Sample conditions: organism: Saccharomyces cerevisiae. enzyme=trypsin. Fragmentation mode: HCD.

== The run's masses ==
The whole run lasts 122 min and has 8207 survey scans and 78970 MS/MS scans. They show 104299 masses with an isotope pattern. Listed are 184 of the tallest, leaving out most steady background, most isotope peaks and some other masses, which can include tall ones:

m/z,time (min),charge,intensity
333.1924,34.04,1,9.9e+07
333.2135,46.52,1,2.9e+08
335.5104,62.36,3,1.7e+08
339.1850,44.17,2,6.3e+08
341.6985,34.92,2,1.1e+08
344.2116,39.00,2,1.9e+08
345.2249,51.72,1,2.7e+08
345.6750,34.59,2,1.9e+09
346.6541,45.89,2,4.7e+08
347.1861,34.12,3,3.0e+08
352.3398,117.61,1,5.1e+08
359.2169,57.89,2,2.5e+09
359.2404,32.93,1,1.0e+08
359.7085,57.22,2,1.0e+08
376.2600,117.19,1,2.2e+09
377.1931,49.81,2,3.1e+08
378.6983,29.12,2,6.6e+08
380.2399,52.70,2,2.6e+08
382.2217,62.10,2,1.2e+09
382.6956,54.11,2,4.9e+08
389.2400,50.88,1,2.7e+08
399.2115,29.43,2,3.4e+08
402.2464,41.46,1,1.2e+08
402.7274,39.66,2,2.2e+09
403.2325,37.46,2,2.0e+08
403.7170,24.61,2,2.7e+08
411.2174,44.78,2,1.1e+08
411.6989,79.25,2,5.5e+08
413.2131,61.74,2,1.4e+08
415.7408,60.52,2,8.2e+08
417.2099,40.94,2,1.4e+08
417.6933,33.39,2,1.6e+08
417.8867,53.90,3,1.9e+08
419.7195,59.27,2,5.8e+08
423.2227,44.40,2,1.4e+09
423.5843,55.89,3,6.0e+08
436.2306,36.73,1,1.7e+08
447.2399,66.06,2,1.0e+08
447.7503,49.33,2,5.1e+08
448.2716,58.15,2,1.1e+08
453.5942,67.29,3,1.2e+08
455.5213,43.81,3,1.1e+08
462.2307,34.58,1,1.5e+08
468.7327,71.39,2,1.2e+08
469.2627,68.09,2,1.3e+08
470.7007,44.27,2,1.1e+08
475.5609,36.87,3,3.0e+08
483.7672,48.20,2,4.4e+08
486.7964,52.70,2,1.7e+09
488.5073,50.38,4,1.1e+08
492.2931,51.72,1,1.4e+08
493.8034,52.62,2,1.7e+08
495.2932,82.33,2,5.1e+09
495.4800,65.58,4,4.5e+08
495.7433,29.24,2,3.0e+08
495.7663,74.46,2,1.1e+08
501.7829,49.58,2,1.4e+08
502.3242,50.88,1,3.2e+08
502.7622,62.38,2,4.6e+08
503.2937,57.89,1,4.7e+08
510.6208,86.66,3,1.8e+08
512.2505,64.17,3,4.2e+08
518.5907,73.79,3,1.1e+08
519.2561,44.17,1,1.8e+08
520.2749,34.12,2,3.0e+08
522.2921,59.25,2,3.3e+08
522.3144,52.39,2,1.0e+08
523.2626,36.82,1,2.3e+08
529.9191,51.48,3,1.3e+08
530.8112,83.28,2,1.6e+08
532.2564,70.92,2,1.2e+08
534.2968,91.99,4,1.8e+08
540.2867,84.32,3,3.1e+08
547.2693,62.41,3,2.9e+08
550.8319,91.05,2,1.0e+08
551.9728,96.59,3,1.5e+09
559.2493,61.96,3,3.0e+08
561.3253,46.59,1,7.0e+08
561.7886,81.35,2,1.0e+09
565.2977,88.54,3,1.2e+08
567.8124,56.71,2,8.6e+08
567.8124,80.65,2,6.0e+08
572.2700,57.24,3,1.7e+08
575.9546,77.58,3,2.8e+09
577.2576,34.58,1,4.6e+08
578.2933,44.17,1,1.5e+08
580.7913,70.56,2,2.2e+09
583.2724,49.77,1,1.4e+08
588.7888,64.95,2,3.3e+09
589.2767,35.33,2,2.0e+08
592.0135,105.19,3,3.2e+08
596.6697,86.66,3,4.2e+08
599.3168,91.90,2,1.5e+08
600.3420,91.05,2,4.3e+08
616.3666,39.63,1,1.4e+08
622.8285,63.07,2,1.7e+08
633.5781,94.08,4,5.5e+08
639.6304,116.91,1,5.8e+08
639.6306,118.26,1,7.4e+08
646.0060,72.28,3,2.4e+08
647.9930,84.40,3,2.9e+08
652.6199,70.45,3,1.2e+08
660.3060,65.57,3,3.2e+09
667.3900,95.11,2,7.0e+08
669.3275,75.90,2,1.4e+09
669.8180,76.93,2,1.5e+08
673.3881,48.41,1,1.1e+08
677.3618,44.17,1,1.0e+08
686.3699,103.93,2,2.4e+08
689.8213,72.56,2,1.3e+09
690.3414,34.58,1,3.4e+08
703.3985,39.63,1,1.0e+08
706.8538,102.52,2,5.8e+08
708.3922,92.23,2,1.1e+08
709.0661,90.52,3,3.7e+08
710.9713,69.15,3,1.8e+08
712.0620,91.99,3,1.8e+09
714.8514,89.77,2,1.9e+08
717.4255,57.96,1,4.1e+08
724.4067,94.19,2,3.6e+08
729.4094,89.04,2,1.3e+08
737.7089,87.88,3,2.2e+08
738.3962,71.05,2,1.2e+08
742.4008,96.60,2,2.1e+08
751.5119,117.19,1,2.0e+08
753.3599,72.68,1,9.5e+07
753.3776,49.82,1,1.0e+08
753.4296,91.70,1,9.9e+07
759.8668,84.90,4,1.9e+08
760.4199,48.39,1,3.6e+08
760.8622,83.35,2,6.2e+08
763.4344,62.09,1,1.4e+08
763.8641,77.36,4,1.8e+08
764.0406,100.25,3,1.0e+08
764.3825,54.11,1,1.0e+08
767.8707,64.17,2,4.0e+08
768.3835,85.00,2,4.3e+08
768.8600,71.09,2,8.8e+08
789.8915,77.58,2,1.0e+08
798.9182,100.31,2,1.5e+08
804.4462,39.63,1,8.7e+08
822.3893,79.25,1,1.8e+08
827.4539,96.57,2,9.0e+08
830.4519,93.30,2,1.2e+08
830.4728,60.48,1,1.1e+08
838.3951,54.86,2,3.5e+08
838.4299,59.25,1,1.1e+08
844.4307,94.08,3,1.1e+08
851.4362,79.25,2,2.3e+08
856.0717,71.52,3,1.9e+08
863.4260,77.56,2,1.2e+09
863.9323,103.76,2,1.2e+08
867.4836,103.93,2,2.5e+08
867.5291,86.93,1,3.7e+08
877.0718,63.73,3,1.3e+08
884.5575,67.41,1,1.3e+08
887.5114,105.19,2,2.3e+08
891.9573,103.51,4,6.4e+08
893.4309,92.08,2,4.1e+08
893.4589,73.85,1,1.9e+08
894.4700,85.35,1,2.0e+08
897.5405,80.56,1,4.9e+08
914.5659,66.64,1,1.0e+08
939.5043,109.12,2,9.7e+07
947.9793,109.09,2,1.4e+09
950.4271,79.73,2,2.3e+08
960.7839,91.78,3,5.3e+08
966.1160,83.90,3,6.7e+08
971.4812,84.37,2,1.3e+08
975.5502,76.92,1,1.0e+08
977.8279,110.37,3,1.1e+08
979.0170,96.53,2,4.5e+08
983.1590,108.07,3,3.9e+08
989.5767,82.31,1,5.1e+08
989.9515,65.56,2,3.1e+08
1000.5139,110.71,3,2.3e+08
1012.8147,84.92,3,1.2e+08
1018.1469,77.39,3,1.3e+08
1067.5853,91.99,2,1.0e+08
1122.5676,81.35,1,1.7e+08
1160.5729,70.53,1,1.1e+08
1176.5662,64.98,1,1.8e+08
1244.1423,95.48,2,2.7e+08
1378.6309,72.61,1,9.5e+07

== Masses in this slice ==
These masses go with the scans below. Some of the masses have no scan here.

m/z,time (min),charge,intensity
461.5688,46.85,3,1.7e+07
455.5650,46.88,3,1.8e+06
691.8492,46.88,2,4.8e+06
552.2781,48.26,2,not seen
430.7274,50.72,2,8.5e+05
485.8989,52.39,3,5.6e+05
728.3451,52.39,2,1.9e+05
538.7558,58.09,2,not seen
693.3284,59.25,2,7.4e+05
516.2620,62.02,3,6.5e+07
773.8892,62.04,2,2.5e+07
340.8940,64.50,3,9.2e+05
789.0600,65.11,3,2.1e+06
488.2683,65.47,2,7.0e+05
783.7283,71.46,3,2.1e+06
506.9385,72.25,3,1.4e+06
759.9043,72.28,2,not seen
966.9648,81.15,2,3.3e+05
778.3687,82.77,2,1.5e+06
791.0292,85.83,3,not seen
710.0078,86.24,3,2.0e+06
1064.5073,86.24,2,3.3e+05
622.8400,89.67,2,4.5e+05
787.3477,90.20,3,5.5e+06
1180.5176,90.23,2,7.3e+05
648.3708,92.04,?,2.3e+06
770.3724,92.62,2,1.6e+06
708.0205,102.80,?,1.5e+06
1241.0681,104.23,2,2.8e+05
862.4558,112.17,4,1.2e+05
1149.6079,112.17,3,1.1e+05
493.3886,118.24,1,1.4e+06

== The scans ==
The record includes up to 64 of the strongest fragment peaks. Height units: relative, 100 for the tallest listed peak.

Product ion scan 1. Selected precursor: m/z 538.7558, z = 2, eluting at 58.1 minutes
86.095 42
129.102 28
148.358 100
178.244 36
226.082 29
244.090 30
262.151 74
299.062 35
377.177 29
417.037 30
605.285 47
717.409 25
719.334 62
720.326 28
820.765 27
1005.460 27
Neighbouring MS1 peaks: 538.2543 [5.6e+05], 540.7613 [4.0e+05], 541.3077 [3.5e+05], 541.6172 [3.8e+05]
ID: ENINDIDSR with an M+1 precursor
Probability correct: 99%
Could also be: -
Assignments:
m/z 262.151: y(2)
m/z 377.177: y(3)
m/z 605.285: y(5)
m/z 719.334: y(6)
m/z 244.090: b(2)
m/z 226.082: b(2)-H2O
m/z 86.095: Imm-L/I

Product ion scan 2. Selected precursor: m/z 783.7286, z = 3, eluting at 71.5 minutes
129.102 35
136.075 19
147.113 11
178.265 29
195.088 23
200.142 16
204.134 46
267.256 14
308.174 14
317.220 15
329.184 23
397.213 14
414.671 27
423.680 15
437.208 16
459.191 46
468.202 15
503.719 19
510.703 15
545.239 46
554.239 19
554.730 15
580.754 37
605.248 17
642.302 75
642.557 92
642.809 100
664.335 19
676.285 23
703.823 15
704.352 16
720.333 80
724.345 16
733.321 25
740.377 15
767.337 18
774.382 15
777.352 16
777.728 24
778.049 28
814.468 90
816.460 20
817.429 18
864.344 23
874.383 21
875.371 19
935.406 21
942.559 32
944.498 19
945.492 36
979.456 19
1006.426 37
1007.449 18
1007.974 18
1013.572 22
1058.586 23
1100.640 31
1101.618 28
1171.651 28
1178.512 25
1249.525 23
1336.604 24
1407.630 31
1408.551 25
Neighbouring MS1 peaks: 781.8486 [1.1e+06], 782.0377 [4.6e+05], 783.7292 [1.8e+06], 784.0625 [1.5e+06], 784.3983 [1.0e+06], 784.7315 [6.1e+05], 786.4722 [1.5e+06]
ID: RDDSMATSAATAASAKPDALTIGK
Probability correct: 99%
Could also be: -
Assignments:
m/z 147.113: y(1)
m/z 204.134: y(2)
m/z 317.220: y(3)
m/z 814.468: y(8)
m/z 942.559: y(9)
m/z 1100.640: y(11)
m/z 1171.651: y(12)
m/z 676.285: b(6)
m/z 864.344: b(8)
m/z 935.406: b(9)
m/z 468.202: b(9)++
m/z 1006.426: b(10)
m/z 503.719: b(10)++
m/z 554.239: b(11)++
m/z 1178.512: b(12)
m/z 1249.525: b(13)
m/z 1336.604: b(14)
m/z 1407.630: b(15)
m/z 874.383: b(18)++
m/z 129.102: y(1)-H2O
m/z 423.680: b(8)-H2O++
m/z 459.191: b(9)-H2O++
m/z 545.239: b(11)-H2O++
m/z 580.754: b(12)-H2O++
m/z 1007.974: b(21)-H2O++
m/z 777.728: p-H2O+++
m/z 778.049: p-NH3+++
m/z 200.142: AK internal

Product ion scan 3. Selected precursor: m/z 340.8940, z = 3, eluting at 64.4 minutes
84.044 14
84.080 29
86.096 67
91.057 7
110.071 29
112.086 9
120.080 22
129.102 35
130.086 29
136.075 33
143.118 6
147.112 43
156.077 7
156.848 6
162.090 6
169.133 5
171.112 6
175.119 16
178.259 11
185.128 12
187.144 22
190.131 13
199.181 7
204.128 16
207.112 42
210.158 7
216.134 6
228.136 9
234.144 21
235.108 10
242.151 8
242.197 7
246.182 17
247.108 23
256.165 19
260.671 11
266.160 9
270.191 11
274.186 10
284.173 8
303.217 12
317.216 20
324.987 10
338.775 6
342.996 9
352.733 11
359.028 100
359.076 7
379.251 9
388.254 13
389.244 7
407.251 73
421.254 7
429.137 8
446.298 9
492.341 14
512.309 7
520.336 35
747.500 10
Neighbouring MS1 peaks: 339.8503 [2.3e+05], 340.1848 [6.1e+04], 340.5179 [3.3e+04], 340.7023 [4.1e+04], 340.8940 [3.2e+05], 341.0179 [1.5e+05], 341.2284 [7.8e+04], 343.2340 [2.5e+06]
ID: RIHLIAAVK
Probability correct: 99%
Could also be: -
Assignments:
m/z 147.112: y(1)
m/z 246.182: y(2)
m/z 317.216: y(3)
m/z 388.254: y(4)
m/z 270.191: b(2)
m/z 407.251: b(3)
m/z 204.128: b(3)++
m/z 520.336: b(4)
m/z 260.671: b(4)++
m/z 352.733: b(6)++
m/z 129.102: y(1)-H2O
m/z 130.086: y(1)-NH3
m/z 389.244: b(3)-H2O
m/z 242.197: a(2)
m/z 379.251: a(3)
m/z 492.341: a(4)
m/z 242.151: AAV internal
m/z 256.165: IAA internal
m/z 84.080: Imm-K-NH3
m/z 86.096: Imm-L/I
m/z 110.071: Imm-H
m/z 112.086: Imm-R-NH3

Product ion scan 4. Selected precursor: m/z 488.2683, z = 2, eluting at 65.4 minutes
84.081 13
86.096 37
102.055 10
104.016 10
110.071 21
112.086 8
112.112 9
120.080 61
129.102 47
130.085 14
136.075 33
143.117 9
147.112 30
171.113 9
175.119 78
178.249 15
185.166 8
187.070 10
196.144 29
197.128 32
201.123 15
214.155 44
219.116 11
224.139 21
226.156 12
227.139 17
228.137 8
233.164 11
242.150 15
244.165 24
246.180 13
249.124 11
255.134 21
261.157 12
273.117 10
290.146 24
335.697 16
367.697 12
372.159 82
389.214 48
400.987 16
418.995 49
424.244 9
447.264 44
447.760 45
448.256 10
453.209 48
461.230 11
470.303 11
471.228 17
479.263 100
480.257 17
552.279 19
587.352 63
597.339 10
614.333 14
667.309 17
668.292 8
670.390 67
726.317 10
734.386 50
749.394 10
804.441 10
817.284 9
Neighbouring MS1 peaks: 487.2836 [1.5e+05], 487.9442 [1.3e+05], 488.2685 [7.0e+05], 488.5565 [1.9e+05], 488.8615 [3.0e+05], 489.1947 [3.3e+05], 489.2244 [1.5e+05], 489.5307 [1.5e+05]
ID: QIM[+15.9949]VVVDR
Probability correct: 99%
Could also be: -
Assignments:
m/z 175.119: y(1)
m/z 290.146: y(2)
m/z 389.214: y(3)
m/z 587.352: y(5)
m/z 734.386: y(6)
m/z 367.697: y(6)++
m/z 242.150: b(2)
m/z 273.117: y(2)-NH3
m/z 670.390: y(6)-CH4SO
m/z 335.697: y(6)-CH4SO++
m/z 224.139: b(2)-H2O
m/z 372.159: b(3)-NH3
m/z 471.228: b(4)-NH3
m/z 214.155: a(2)
m/z 479.263: p-H2O++
m/z 86.096: Imm-L/I
m/z 112.086: Imm-R-NH3

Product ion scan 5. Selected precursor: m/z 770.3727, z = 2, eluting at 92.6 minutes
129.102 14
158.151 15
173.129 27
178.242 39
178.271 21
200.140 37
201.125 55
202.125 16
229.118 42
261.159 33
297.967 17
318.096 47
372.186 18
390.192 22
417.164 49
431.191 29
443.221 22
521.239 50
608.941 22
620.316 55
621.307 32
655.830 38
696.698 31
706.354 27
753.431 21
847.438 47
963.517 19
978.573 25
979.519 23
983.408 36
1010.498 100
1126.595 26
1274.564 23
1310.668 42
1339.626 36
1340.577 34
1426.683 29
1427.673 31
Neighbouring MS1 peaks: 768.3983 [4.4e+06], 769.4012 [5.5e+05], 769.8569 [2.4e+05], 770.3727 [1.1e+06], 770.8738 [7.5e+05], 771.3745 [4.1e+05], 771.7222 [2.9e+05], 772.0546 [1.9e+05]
ID: ISDDVYNIVMENK
Probability correct: 99%
Could also be: -
Assignments:
m/z 261.159: y(2)
m/z 390.192: y(3)
m/z 521.239: y(4)
m/z 620.316: y(5)
m/z 847.438: y(7)
m/z 1010.498: y(8)
m/z 1339.626: y(11)
m/z 201.125: b(2)
m/z 129.102: y(1)-H2O
m/z 372.186: y(3)-H2O
m/z 173.129: a(2)
m/z 318.096: SDD internal
m/z 417.164: SDDV internal

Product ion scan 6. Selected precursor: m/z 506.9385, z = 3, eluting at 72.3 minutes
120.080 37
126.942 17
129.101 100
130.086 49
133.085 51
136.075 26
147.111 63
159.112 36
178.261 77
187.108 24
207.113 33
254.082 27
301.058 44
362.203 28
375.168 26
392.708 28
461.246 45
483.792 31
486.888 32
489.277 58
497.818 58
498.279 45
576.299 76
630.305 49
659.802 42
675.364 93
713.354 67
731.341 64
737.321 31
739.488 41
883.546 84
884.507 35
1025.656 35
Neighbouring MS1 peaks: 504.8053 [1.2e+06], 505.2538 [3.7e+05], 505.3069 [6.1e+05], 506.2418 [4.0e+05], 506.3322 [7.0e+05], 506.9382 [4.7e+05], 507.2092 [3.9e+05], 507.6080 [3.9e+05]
ID: KGDESITIVDVTNK
Probability correct: 90%
Could also be: -
Assignments:
m/z 147.111: y(1)
m/z 362.203: y(3)
m/z 576.299: y(5)
m/z 675.364: y(6)
m/z 630.305: b(6)
m/z 731.341: b(7)
m/z 129.101: y(1)-H2O
m/z 130.086: y(1)-NH3
m/z 713.354: b(7)-H2O

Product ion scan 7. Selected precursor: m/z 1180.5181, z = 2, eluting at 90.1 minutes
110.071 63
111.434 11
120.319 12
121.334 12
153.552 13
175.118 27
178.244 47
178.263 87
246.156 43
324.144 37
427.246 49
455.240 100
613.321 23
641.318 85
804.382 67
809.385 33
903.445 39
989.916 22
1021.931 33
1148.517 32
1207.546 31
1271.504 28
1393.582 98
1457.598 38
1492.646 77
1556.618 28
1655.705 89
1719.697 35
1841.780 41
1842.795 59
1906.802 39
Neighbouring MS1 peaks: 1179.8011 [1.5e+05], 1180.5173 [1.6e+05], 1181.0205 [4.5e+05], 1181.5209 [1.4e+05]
ID: AFVHWYVGEGM[+15.9949]EEGEFTEAR
Probability correct: 90%
Could also be: -
Assignments:
m/z 175.118: y(1)
m/z 246.156: y(2)
m/z 809.385: y(7)
m/z 1271.504: y(11)
m/z 1457.598: y(13)
m/z 1719.697: y(15)
m/z 1021.931: y(17)++
m/z 455.240: b(4)
m/z 641.318: b(5)
m/z 804.382: b(6)
m/z 903.445: b(7)
m/z 1393.582: y(13)-CH4SO
m/z 1492.646: y(14)-CH4SO
m/z 427.246: a(4)
m/z 613.321: a(5)
m/z 1148.517: p-CH4SO++
m/z 324.144: HW internal
m/z 110.071: Imm-H

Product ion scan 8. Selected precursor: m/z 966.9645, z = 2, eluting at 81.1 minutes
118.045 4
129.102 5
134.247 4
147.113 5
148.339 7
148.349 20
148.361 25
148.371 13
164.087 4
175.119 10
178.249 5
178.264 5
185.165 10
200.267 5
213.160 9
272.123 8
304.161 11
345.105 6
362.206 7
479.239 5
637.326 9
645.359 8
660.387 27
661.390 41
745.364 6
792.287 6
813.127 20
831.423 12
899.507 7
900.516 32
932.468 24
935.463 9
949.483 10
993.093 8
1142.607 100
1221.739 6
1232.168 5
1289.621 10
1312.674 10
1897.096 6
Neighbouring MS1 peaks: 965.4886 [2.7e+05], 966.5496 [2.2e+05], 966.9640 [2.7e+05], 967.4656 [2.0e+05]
ID: VINDDSM[+15.9949]PITGEVLEER
Probability correct: 99%
Could also be: -
Assignments:
m/z 175.119: y(1)
m/z 304.161: y(2)
m/z 645.359: y(5)
m/z 831.423: y(7)
m/z 932.468: y(8)
m/z 1142.607: y(10)
m/z 213.160: b(2)
m/z 1312.674: y(12)-CH4SO
m/z 185.165: a(2)
m/z 345.105: NDD internal

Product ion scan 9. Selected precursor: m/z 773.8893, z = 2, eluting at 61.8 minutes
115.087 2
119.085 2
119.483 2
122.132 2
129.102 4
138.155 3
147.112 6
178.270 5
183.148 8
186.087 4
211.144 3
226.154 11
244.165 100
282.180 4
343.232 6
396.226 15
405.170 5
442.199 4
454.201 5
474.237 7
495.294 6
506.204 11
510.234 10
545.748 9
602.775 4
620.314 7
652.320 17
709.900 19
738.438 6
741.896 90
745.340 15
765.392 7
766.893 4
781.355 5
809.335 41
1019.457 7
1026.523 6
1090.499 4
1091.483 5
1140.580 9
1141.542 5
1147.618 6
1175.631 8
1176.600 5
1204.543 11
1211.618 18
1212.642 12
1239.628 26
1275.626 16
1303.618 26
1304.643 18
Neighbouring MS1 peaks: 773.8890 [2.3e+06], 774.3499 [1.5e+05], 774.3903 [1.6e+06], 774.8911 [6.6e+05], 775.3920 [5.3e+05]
ID: RSM[+15.9949]DGM[+15.9949]VPIANVPK
Probability correct: 95%
Could also be: -
Assignments:
m/z 147.112: y(1)
m/z 244.165: y(2)
m/z 343.232: y(3)
m/z 738.438: y(7)
m/z 506.204: b(4)
m/z 809.335: b(7)
m/z 405.170: b(7)++
m/z 1019.457: b(9)
m/z 510.234: b(9)++
m/z 1090.499: b(10)
m/z 545.748: b(10)++
m/z 1204.543: b(11)
m/z 602.775: b(11)++
m/z 1303.618: b(12)
m/z 652.320: b(12)++
m/z 129.102: y(1)-H2O
m/z 226.154: y(2)-H2O
m/z 183.148: PI-CO internal
m/z 186.087: AN internal
m/z 211.144: PI internal
m/z 282.180: PIA internal
m/z 396.226: PIAN internal
m/z 495.294: PIANV internal

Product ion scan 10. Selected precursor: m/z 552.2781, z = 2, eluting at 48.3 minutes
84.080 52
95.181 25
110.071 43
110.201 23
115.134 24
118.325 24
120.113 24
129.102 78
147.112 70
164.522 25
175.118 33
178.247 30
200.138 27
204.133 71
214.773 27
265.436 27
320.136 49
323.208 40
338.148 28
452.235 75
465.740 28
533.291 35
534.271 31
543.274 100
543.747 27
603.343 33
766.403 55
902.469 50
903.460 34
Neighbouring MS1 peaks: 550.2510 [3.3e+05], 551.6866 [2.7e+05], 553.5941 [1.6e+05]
ID: EAHYGQTLGK
Probability correct: 99%
Could also be: -
Assignments:
m/z 147.112: y(1)
m/z 204.133: y(2)
m/z 603.343: y(6)
m/z 766.403: y(7)
m/z 903.460: y(8)
m/z 452.235: y(8)++
m/z 129.102: y(1)-H2O
m/z 320.136: b(3)-H2O
m/z 543.274: p-H2O++
m/z 84.080: Imm-K-NH3
m/z 110.071: Imm-H

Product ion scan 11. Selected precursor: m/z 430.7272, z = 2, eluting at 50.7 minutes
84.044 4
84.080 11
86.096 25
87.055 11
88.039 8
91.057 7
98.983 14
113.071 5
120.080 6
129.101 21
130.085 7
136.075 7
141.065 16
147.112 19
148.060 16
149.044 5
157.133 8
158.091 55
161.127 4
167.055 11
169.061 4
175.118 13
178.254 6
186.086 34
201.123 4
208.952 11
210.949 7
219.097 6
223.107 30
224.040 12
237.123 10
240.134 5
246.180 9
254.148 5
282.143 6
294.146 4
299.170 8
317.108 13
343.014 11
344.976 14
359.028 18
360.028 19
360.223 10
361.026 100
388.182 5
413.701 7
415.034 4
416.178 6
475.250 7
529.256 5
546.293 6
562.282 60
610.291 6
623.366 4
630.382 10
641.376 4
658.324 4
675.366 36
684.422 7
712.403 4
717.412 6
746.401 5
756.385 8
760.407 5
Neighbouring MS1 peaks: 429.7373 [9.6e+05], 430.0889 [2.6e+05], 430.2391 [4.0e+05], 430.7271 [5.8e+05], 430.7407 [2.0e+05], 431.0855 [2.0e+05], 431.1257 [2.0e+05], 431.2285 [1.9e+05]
ID: NAISDNVK
Probability correct: 99%
Could also be: -
Assignments:
m/z 147.112: y(1)
m/z 246.180: y(2)
m/z 360.223: y(3)
m/z 475.250: y(4)
m/z 562.282: y(5)
m/z 675.366: y(6)
m/z 746.401: y(7)
m/z 186.086: b(2)
m/z 299.170: b(3)
m/z 129.101: y(1)-H2O
m/z 130.085: y(1)-NH3
m/z 169.061: b(2)-NH3
m/z 282.143: b(3)-NH3
m/z 87.055: a(1)
m/z 158.091: a(2)
m/z 317.108: SDN internal
m/z 416.178: SDNV internal
m/z 84.080: Imm-K-NH3
m/z 86.096: Imm-L/I
m/z 88.039: Imm-D

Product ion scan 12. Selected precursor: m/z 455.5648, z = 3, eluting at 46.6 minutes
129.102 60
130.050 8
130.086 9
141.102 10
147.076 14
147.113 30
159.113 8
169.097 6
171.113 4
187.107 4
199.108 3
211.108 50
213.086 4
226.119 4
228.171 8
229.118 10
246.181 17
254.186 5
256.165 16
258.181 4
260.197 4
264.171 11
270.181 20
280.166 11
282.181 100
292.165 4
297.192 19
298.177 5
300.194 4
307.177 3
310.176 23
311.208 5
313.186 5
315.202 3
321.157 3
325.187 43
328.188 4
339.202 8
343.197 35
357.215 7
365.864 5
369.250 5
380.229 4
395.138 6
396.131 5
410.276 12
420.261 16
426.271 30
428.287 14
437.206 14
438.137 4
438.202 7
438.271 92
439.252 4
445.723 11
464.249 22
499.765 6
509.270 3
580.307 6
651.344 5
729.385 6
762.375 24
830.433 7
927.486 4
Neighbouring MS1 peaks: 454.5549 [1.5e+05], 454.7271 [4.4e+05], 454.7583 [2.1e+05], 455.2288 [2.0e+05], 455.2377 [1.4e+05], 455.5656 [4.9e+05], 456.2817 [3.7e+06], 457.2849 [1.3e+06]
ID: EAS[-18.0106]PAPTGSHSLTK
Probability correct: 20%
Could also be: E[-18.0106]ASPAPTGSHSLTK [15%]
The fragments leave the site open.
Assignments for the first candidate:
m/z 147.113: y(1)
m/z 729.385: y(7)
m/z 830.433: y(8)
m/z 927.486: y(9)
m/z 464.249: y(9)++
m/z 499.765: y(10)++
m/z 365.864: y(11)+++
m/z 438.202: b(5)
m/z 129.102: y(1)-H2O
m/z 130.086: y(1)-NH3

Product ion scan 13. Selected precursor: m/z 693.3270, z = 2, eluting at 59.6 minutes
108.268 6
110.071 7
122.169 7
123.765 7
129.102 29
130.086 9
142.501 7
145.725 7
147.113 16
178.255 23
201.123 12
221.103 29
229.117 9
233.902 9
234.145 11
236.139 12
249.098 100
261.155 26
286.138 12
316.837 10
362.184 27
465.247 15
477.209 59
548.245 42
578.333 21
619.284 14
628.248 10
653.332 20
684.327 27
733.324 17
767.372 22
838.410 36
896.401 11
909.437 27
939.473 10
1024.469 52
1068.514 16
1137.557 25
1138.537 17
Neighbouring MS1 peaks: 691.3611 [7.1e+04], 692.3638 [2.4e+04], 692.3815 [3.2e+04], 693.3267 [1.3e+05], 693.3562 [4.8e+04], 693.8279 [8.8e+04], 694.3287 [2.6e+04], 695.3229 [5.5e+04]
ID: [-17.0265]-QHLDAANYQQSK
Probability correct: 99%
Could also be: -
Assignments:
m/z 147.113: y(1)
m/z 234.145: y(2)
m/z 653.332: y(5)
m/z 767.372: y(6)
m/z 838.410: y(7)
m/z 909.437: y(8)
m/z 1024.469: y(9)
m/z 1137.557: y(10)
m/z 249.098: b(2)
m/z 362.184: b(3)
m/z 477.209: b(4)
m/z 548.245: b(5)
m/z 619.284: b(6)
m/z 733.324: b(7)
m/z 896.401: b(8)
m/z 129.102: y(1)-H2O
m/z 130.086: y(1)-NH3
m/z 221.103: a(2)
m/z 684.327: p-H2O++
m/z 201.123: LD-CO internal
m/z 229.117: LD internal
m/z 110.071: Imm-H

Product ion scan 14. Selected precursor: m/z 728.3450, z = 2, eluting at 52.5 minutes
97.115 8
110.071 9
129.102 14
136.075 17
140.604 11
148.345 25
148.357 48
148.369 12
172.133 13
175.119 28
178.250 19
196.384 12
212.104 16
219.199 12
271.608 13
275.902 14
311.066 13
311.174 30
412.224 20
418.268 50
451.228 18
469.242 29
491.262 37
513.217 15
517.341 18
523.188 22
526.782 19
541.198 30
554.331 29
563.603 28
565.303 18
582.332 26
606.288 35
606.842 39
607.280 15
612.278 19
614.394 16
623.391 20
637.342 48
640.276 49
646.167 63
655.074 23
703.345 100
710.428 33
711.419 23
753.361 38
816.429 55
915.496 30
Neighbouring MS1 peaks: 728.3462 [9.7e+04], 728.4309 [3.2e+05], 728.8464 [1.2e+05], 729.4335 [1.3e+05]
ID: SNDSHVLPN[+0.9840]GGTTR
Probability correct: 99%
Could also be: -
Assignments:
m/z 175.119: y(1)
m/z 491.262: y(5)
m/z 606.288: y(6)
m/z 703.345: y(7)
m/z 816.429: y(8)
m/z 915.496: y(9)
m/z 526.782: y(10)++
m/z 541.198: b(5)
m/z 640.276: b(6)
m/z 753.361: b(7)
m/z 523.188: b(5)-H2O
m/z 612.278: a(6)
m/z 110.071: Imm-H

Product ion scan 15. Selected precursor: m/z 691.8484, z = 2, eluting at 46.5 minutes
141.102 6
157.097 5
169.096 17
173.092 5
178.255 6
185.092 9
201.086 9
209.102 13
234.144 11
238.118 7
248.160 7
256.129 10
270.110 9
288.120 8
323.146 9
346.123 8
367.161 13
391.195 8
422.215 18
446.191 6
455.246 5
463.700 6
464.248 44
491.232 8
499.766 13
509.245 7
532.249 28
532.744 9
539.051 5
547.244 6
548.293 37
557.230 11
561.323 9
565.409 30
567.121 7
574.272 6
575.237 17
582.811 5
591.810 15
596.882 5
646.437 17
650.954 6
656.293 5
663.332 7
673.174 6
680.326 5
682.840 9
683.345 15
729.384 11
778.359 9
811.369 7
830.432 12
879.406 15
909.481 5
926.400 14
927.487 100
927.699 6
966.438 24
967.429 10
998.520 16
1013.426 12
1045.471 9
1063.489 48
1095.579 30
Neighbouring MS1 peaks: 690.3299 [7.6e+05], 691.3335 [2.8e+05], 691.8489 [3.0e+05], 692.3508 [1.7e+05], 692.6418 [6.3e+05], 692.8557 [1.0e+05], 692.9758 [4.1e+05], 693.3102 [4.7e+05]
ID: EASPAPTGSHSLTK
Probability correct: 99%
Could also be: -
Assignments:
m/z 248.160: y(2)
m/z 729.384: y(7)
m/z 830.432: y(8)
m/z 927.487: y(9)
m/z 464.248: y(9)++
m/z 998.520: y(10)
m/z 499.766: y(10)++
m/z 1095.579: y(11)
m/z 548.293: y(11)++
m/z 591.810: y(12)++
m/z 201.086: b(2)
m/z 288.120: b(3)
m/z 909.481: y(9)-H2O
m/z 455.246: y(9)-H2O++
m/z 582.811: y(12)-H2O++
m/z 270.110: b(3)-H2O
m/z 367.161: b(4)-H2O
m/z 173.092: a(2)
m/z 682.840: p-H2O++
m/z 683.345: p-NH3++
m/z 141.102: PA-CO internal
m/z 157.097: SP-CO internal
m/z 169.096: PA internal
m/z 185.092: SP internal
m/z 238.118: ASP-H2O internal
m/z 256.129: ASP internal

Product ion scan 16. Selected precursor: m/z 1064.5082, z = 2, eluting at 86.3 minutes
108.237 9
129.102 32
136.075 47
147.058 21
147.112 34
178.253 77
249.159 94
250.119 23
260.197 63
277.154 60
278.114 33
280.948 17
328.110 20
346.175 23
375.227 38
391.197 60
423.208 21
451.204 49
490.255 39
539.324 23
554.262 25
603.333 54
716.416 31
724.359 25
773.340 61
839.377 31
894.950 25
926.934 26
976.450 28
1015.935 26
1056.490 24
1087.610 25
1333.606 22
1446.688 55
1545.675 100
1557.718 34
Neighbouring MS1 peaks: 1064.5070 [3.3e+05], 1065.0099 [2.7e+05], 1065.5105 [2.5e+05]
ID: LYNYQDDENEKLIDDLK
Probability correct: 99%
Could also be: -
Assignments:
m/z 147.112: y(1)
m/z 260.197: y(2)
m/z 375.227: y(3)
m/z 490.255: y(4)
m/z 603.333: y(5)
m/z 716.416: y(6)
m/z 1087.610: y(9)
m/z 1446.688: y(12)
m/z 277.154: b(2)
m/z 391.197: b(3)
m/z 554.262: b(4)
m/z 129.102: y(1)-H2O
m/z 1557.718: y(13)-NH3
m/z 249.159: a(2)
m/z 250.119: YN-CO internal
m/z 278.114: YN internal
m/z 136.075: Imm-Y

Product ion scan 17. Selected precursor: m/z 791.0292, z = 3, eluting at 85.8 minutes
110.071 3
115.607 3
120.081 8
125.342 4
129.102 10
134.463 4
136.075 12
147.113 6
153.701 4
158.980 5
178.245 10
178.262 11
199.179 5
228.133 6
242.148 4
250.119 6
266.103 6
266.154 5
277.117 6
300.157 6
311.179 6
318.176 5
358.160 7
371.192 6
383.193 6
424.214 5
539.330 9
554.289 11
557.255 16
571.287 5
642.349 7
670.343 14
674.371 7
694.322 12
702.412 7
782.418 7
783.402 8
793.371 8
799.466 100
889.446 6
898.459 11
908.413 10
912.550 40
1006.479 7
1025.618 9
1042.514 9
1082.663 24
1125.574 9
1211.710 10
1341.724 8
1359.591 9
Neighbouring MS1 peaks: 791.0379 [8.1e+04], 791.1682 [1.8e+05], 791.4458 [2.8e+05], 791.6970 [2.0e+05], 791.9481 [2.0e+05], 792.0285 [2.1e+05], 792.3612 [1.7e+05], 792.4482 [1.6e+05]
ID: KPVDIEDTIN[+0.9840]YC[+71.0371]DVNDFNGK
Probability correct: 65%
Could also be: -
Assignments:
m/z 147.113: y(1)
m/z 318.176: y(3)
m/z 694.322: y(6)
m/z 793.371: y(7)
m/z 908.413: y(8)
m/z 898.459: b(8)
m/z 129.102: y(1)-H2O
m/z 120.081: Imm-F
m/z 136.075: Imm-Y

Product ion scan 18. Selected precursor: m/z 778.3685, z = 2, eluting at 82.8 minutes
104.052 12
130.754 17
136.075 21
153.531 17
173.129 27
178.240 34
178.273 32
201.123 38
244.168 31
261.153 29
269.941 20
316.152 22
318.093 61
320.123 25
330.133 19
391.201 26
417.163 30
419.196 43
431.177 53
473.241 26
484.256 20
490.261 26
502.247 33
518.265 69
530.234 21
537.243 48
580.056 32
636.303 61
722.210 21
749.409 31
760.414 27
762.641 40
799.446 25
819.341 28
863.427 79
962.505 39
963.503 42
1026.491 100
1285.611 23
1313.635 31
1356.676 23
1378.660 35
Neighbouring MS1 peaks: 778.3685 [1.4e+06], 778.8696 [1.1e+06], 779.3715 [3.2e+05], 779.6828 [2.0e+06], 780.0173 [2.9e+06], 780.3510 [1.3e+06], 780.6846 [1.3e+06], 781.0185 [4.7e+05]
Compared with scan 5, this peptide measures about 15.99 Da heavier. Recurring here: that scan's b(2) and y(2). Shifted by that mass: that scan's y(5) to 636.303, y(7) to 863.427, y(8) to 1026.491.
ID: ISDDVYNIVM[+15.9949]ENK
Probability correct: 99%
Could also be: -
Assignments:
m/z 261.153: y(2)
m/z 636.303: y(5)
m/z 863.427: y(7)
m/z 1026.491: y(8)
m/z 201.123: b(2)
m/z 316.152: b(3)
m/z 431.177: b(4)
m/z 173.129: a(2)
m/z 318.093: SDD internal
m/z 417.163: SDDV internal
m/z 104.052: Imm-M
m/z 136.075: Imm-Y

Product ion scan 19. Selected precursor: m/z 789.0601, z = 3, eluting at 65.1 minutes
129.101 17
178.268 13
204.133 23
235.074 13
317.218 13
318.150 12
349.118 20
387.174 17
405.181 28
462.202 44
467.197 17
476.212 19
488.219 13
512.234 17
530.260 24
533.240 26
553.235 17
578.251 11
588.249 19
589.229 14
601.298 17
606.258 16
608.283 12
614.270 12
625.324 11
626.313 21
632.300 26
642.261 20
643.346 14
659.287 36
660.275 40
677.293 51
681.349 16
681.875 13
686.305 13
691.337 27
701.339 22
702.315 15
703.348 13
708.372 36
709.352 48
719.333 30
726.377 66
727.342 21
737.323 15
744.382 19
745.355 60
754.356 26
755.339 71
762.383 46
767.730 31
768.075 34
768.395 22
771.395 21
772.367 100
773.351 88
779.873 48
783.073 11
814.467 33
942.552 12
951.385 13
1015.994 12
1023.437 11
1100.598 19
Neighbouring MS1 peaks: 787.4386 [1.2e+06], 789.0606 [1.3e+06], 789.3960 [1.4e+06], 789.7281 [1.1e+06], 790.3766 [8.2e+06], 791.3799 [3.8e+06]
Against scan 2, this peptide measures about 15.99 Da heavier. Shared peaks include that scan's y(2), y(3), y(8) and y(9). Shifted by that mass: scan 2's b(9) to 951.385.
ID: RDDSM[+15.9949]ATSAATAASAKPDALTIGK
Probability correct: 60%
Could also be: -
Assignments:
m/z 204.133: y(2)
m/z 317.218: y(3)
m/z 814.467: y(8)
m/z 942.552: y(9)
m/z 951.385: b(9)
m/z 129.101: y(1)-H2O
m/z 467.197: b(9)-H2O++
m/z 553.235: b(11)-H2O++
m/z 767.730: p-CH4SO+++

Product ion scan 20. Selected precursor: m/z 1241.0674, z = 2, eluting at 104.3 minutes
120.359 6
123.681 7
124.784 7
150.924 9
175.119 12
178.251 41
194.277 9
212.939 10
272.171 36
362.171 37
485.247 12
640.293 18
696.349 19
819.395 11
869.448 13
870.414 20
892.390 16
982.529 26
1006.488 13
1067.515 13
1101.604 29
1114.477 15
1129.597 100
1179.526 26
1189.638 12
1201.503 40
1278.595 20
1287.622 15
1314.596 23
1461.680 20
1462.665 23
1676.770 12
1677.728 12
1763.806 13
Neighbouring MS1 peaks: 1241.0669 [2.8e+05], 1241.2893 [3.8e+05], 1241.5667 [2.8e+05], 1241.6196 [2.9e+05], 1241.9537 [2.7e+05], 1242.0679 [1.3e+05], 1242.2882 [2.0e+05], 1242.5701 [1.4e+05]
ID: VFDIENSSQFLSEDYSNSFPR
Probability correct: 99%
Could also be: -
Assignments:
m/z 175.119: y(1)
m/z 272.171: y(2)
m/z 870.414: y(7)
m/z 1114.477: y(9)
m/z 1201.503: y(10)
m/z 1314.596: y(11)
m/z 1461.680: y(12)
m/z 1676.770: y(14)
m/z 1763.806: y(15)
m/z 362.171: b(3)
m/z 892.390: b(8)

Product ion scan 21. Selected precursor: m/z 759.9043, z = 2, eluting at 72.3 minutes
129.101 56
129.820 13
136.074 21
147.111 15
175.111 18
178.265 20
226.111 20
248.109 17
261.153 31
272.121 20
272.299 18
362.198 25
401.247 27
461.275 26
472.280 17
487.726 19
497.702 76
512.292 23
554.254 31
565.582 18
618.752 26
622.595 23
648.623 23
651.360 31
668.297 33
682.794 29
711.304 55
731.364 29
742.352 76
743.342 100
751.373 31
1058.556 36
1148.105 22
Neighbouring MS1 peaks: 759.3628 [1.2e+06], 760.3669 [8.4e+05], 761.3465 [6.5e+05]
ID: KGDESITIVDVTNK
Probability correct: 90%
Could also be: -
Assignments:
m/z 147.111: y(1)
m/z 261.153: y(2)
m/z 362.198: y(3)
m/z 461.275: y(4)
m/z 731.364: b(7)
m/z 1058.556: b(10)
m/z 129.101: y(1)-H2O

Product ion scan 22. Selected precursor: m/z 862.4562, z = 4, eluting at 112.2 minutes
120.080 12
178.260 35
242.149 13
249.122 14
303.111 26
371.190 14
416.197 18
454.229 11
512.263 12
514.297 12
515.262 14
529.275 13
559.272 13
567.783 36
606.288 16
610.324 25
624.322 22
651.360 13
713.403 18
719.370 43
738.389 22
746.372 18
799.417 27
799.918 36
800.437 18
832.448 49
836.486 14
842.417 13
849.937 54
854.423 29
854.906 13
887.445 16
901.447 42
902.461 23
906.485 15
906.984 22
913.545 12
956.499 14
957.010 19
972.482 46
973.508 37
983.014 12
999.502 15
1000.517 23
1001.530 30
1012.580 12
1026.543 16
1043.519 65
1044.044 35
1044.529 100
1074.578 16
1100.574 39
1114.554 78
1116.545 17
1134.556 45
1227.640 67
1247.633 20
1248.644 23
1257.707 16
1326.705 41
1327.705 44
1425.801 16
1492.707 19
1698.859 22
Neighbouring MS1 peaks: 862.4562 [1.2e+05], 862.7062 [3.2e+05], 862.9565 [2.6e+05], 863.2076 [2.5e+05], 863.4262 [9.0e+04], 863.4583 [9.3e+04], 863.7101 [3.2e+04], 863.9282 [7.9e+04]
ID: FTNKDIIC[+71.0371]QIISSTITGDVVLAAAYSHELPR
Probability correct: 90%
Could also be: -
Assignments:
m/z 514.297: y(4)
m/z 651.360: y(5)
m/z 738.389: y(6)
m/z 901.447: y(7)
m/z 972.482: y(8)
m/z 1043.519: y(9)
m/z 1114.554: y(10)
m/z 1227.640: y(11)
m/z 1326.705: y(12)
m/z 1425.801: y(13)
m/z 713.403: y(13)++
m/z 799.417: y(15)++
m/z 1698.859: y(16)
m/z 849.937: y(16)++
m/z 906.485: y(17)++
m/z 957.010: y(18)++
m/z 1000.517: y(19)++
m/z 1044.044: y(20)++
m/z 1100.574: y(21)++
m/z 249.122: b(2)
m/z 606.288: b(5)
m/z 719.370: b(6)
m/z 832.448: b(7)
m/z 1134.556: b(9)
m/z 567.783: b(9)++
m/z 1247.633: b(10)
m/z 624.322: b(10)++
m/z 1116.545: b(9)-H2O
m/z 559.272: b(9)-NH3++
m/z 242.149: QI internal
m/z 303.111: C[+71.0371]Q internal
m/z 371.190: GDVV internal
m/z 416.197: IC[+71.0371]Q internal
m/z 529.275: IIC[+71.0371]Q internal
m/z 120.080: Imm-F
m/z 799.918: y(15)++ iso1
m/z 906.984: y(17)++ iso1
m/z 1248.644: b(10) iso1
m/z 1327.705: y(12) iso1

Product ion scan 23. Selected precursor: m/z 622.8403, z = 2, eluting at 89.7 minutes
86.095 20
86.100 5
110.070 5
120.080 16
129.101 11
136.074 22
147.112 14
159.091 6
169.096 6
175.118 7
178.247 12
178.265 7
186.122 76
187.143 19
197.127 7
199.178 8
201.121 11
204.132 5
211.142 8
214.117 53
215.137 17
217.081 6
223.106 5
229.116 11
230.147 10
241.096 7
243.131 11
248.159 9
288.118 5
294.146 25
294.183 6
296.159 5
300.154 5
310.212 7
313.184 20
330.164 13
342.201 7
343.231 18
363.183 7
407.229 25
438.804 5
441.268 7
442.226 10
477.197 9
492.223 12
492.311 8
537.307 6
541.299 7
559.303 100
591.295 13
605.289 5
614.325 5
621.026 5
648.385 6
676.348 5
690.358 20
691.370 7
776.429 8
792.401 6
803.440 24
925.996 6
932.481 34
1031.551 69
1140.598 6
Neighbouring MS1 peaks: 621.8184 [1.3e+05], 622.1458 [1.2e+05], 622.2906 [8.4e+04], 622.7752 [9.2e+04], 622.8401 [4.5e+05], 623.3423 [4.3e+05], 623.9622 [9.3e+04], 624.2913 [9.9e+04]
ID: NVVEIVVEDTK
Probability correct: 99%
Could also be: -
Assignments:
m/z 147.112: y(1)
m/z 248.159: y(2)
m/z 363.183: y(3)
m/z 492.223: y(4)
m/z 591.295: y(5)
m/z 690.358: y(6)
m/z 803.440: y(7)
m/z 932.481: y(8)
m/z 1031.551: y(9)
m/z 214.117: b(2)
m/z 313.184: b(3)
m/z 442.226: b(4)
m/z 129.101: y(1)-H2O
m/z 230.147: y(2)-H2O
m/z 296.159: b(3)-NH3
m/z 186.122: a(2)
m/z 614.325: p-NH3++
m/z 201.121: VE-CO internal
m/z 215.137: EI-CO internal
m/z 217.081: DT internal
m/z 229.116: VE internal
m/z 243.131: EI internal
m/z 342.201: VEI internal
m/z 441.268: VVEI internal
m/z 86.095: Imm-L/I

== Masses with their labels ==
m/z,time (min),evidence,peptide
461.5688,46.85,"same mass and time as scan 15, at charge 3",EASPAPTGSHSLTK
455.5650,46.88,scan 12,EAS[-18.0106]PAPTGSHSLTK (only a guess)
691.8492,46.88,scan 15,EASPAPTGSHSLTK
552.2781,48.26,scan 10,EAHYGQTLGK
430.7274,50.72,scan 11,NAISDNVK
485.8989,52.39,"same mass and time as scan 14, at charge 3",SNDSHVLPN[+0.9840]GGTTR
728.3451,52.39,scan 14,SNDSHVLPN[+0.9840]GGTTR
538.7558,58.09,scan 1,ENINDIDSR with an M+1 precursor
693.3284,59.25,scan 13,[-17.0265]-QHLDAANYQQSK
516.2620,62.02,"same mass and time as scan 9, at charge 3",RSM[+15.9949]DGM[+15.9949]VPIANVPK
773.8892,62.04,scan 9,RSM[+15.9949]DGM[+15.9949]VPIANVPK
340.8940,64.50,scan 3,RIHLIAAVK
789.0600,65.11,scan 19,RDDSM[+15.9949]ATSAATAASAKPDALTIGK (uncertain)
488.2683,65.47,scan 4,QIM[+15.9949]VVVDR
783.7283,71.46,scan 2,RDDSMATSAATAASAKPDALTIGK
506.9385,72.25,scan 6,KGDESITIVDVTNK
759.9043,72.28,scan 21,KGDESITIVDVTNK
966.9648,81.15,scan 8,VINDDSM[+15.9949]PITGEVLEER
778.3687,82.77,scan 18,ISDDVYNIVM[+15.9949]ENK
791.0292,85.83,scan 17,KPVDIEDTIN[+0.9840]YC[+71.0371]DVNDFNGK (uncertain)
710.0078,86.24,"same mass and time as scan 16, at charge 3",LYNYQDDENEKLIDDLK
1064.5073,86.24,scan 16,LYNYQDDENEKLIDDLK
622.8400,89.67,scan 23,NVVEIVVEDTK
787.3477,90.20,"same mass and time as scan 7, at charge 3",AFVHWYVGEGM[+15.9949]EEGEFTEAR
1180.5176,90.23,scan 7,AFVHWYVGEGM[+15.9949]EEGEFTEAR
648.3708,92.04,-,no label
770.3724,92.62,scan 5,ISDDVYNIVMENK
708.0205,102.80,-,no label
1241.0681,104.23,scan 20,VFDIENSSQFLSEDYSNSFPR
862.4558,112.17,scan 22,FTNKDIIC[+71.0371]QIISSTITGDVVLAAAYSHELPR
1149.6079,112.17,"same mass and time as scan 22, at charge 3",FTNKDIIC[+71.0371]QIISSTITGDVVLAAAYSHELPR
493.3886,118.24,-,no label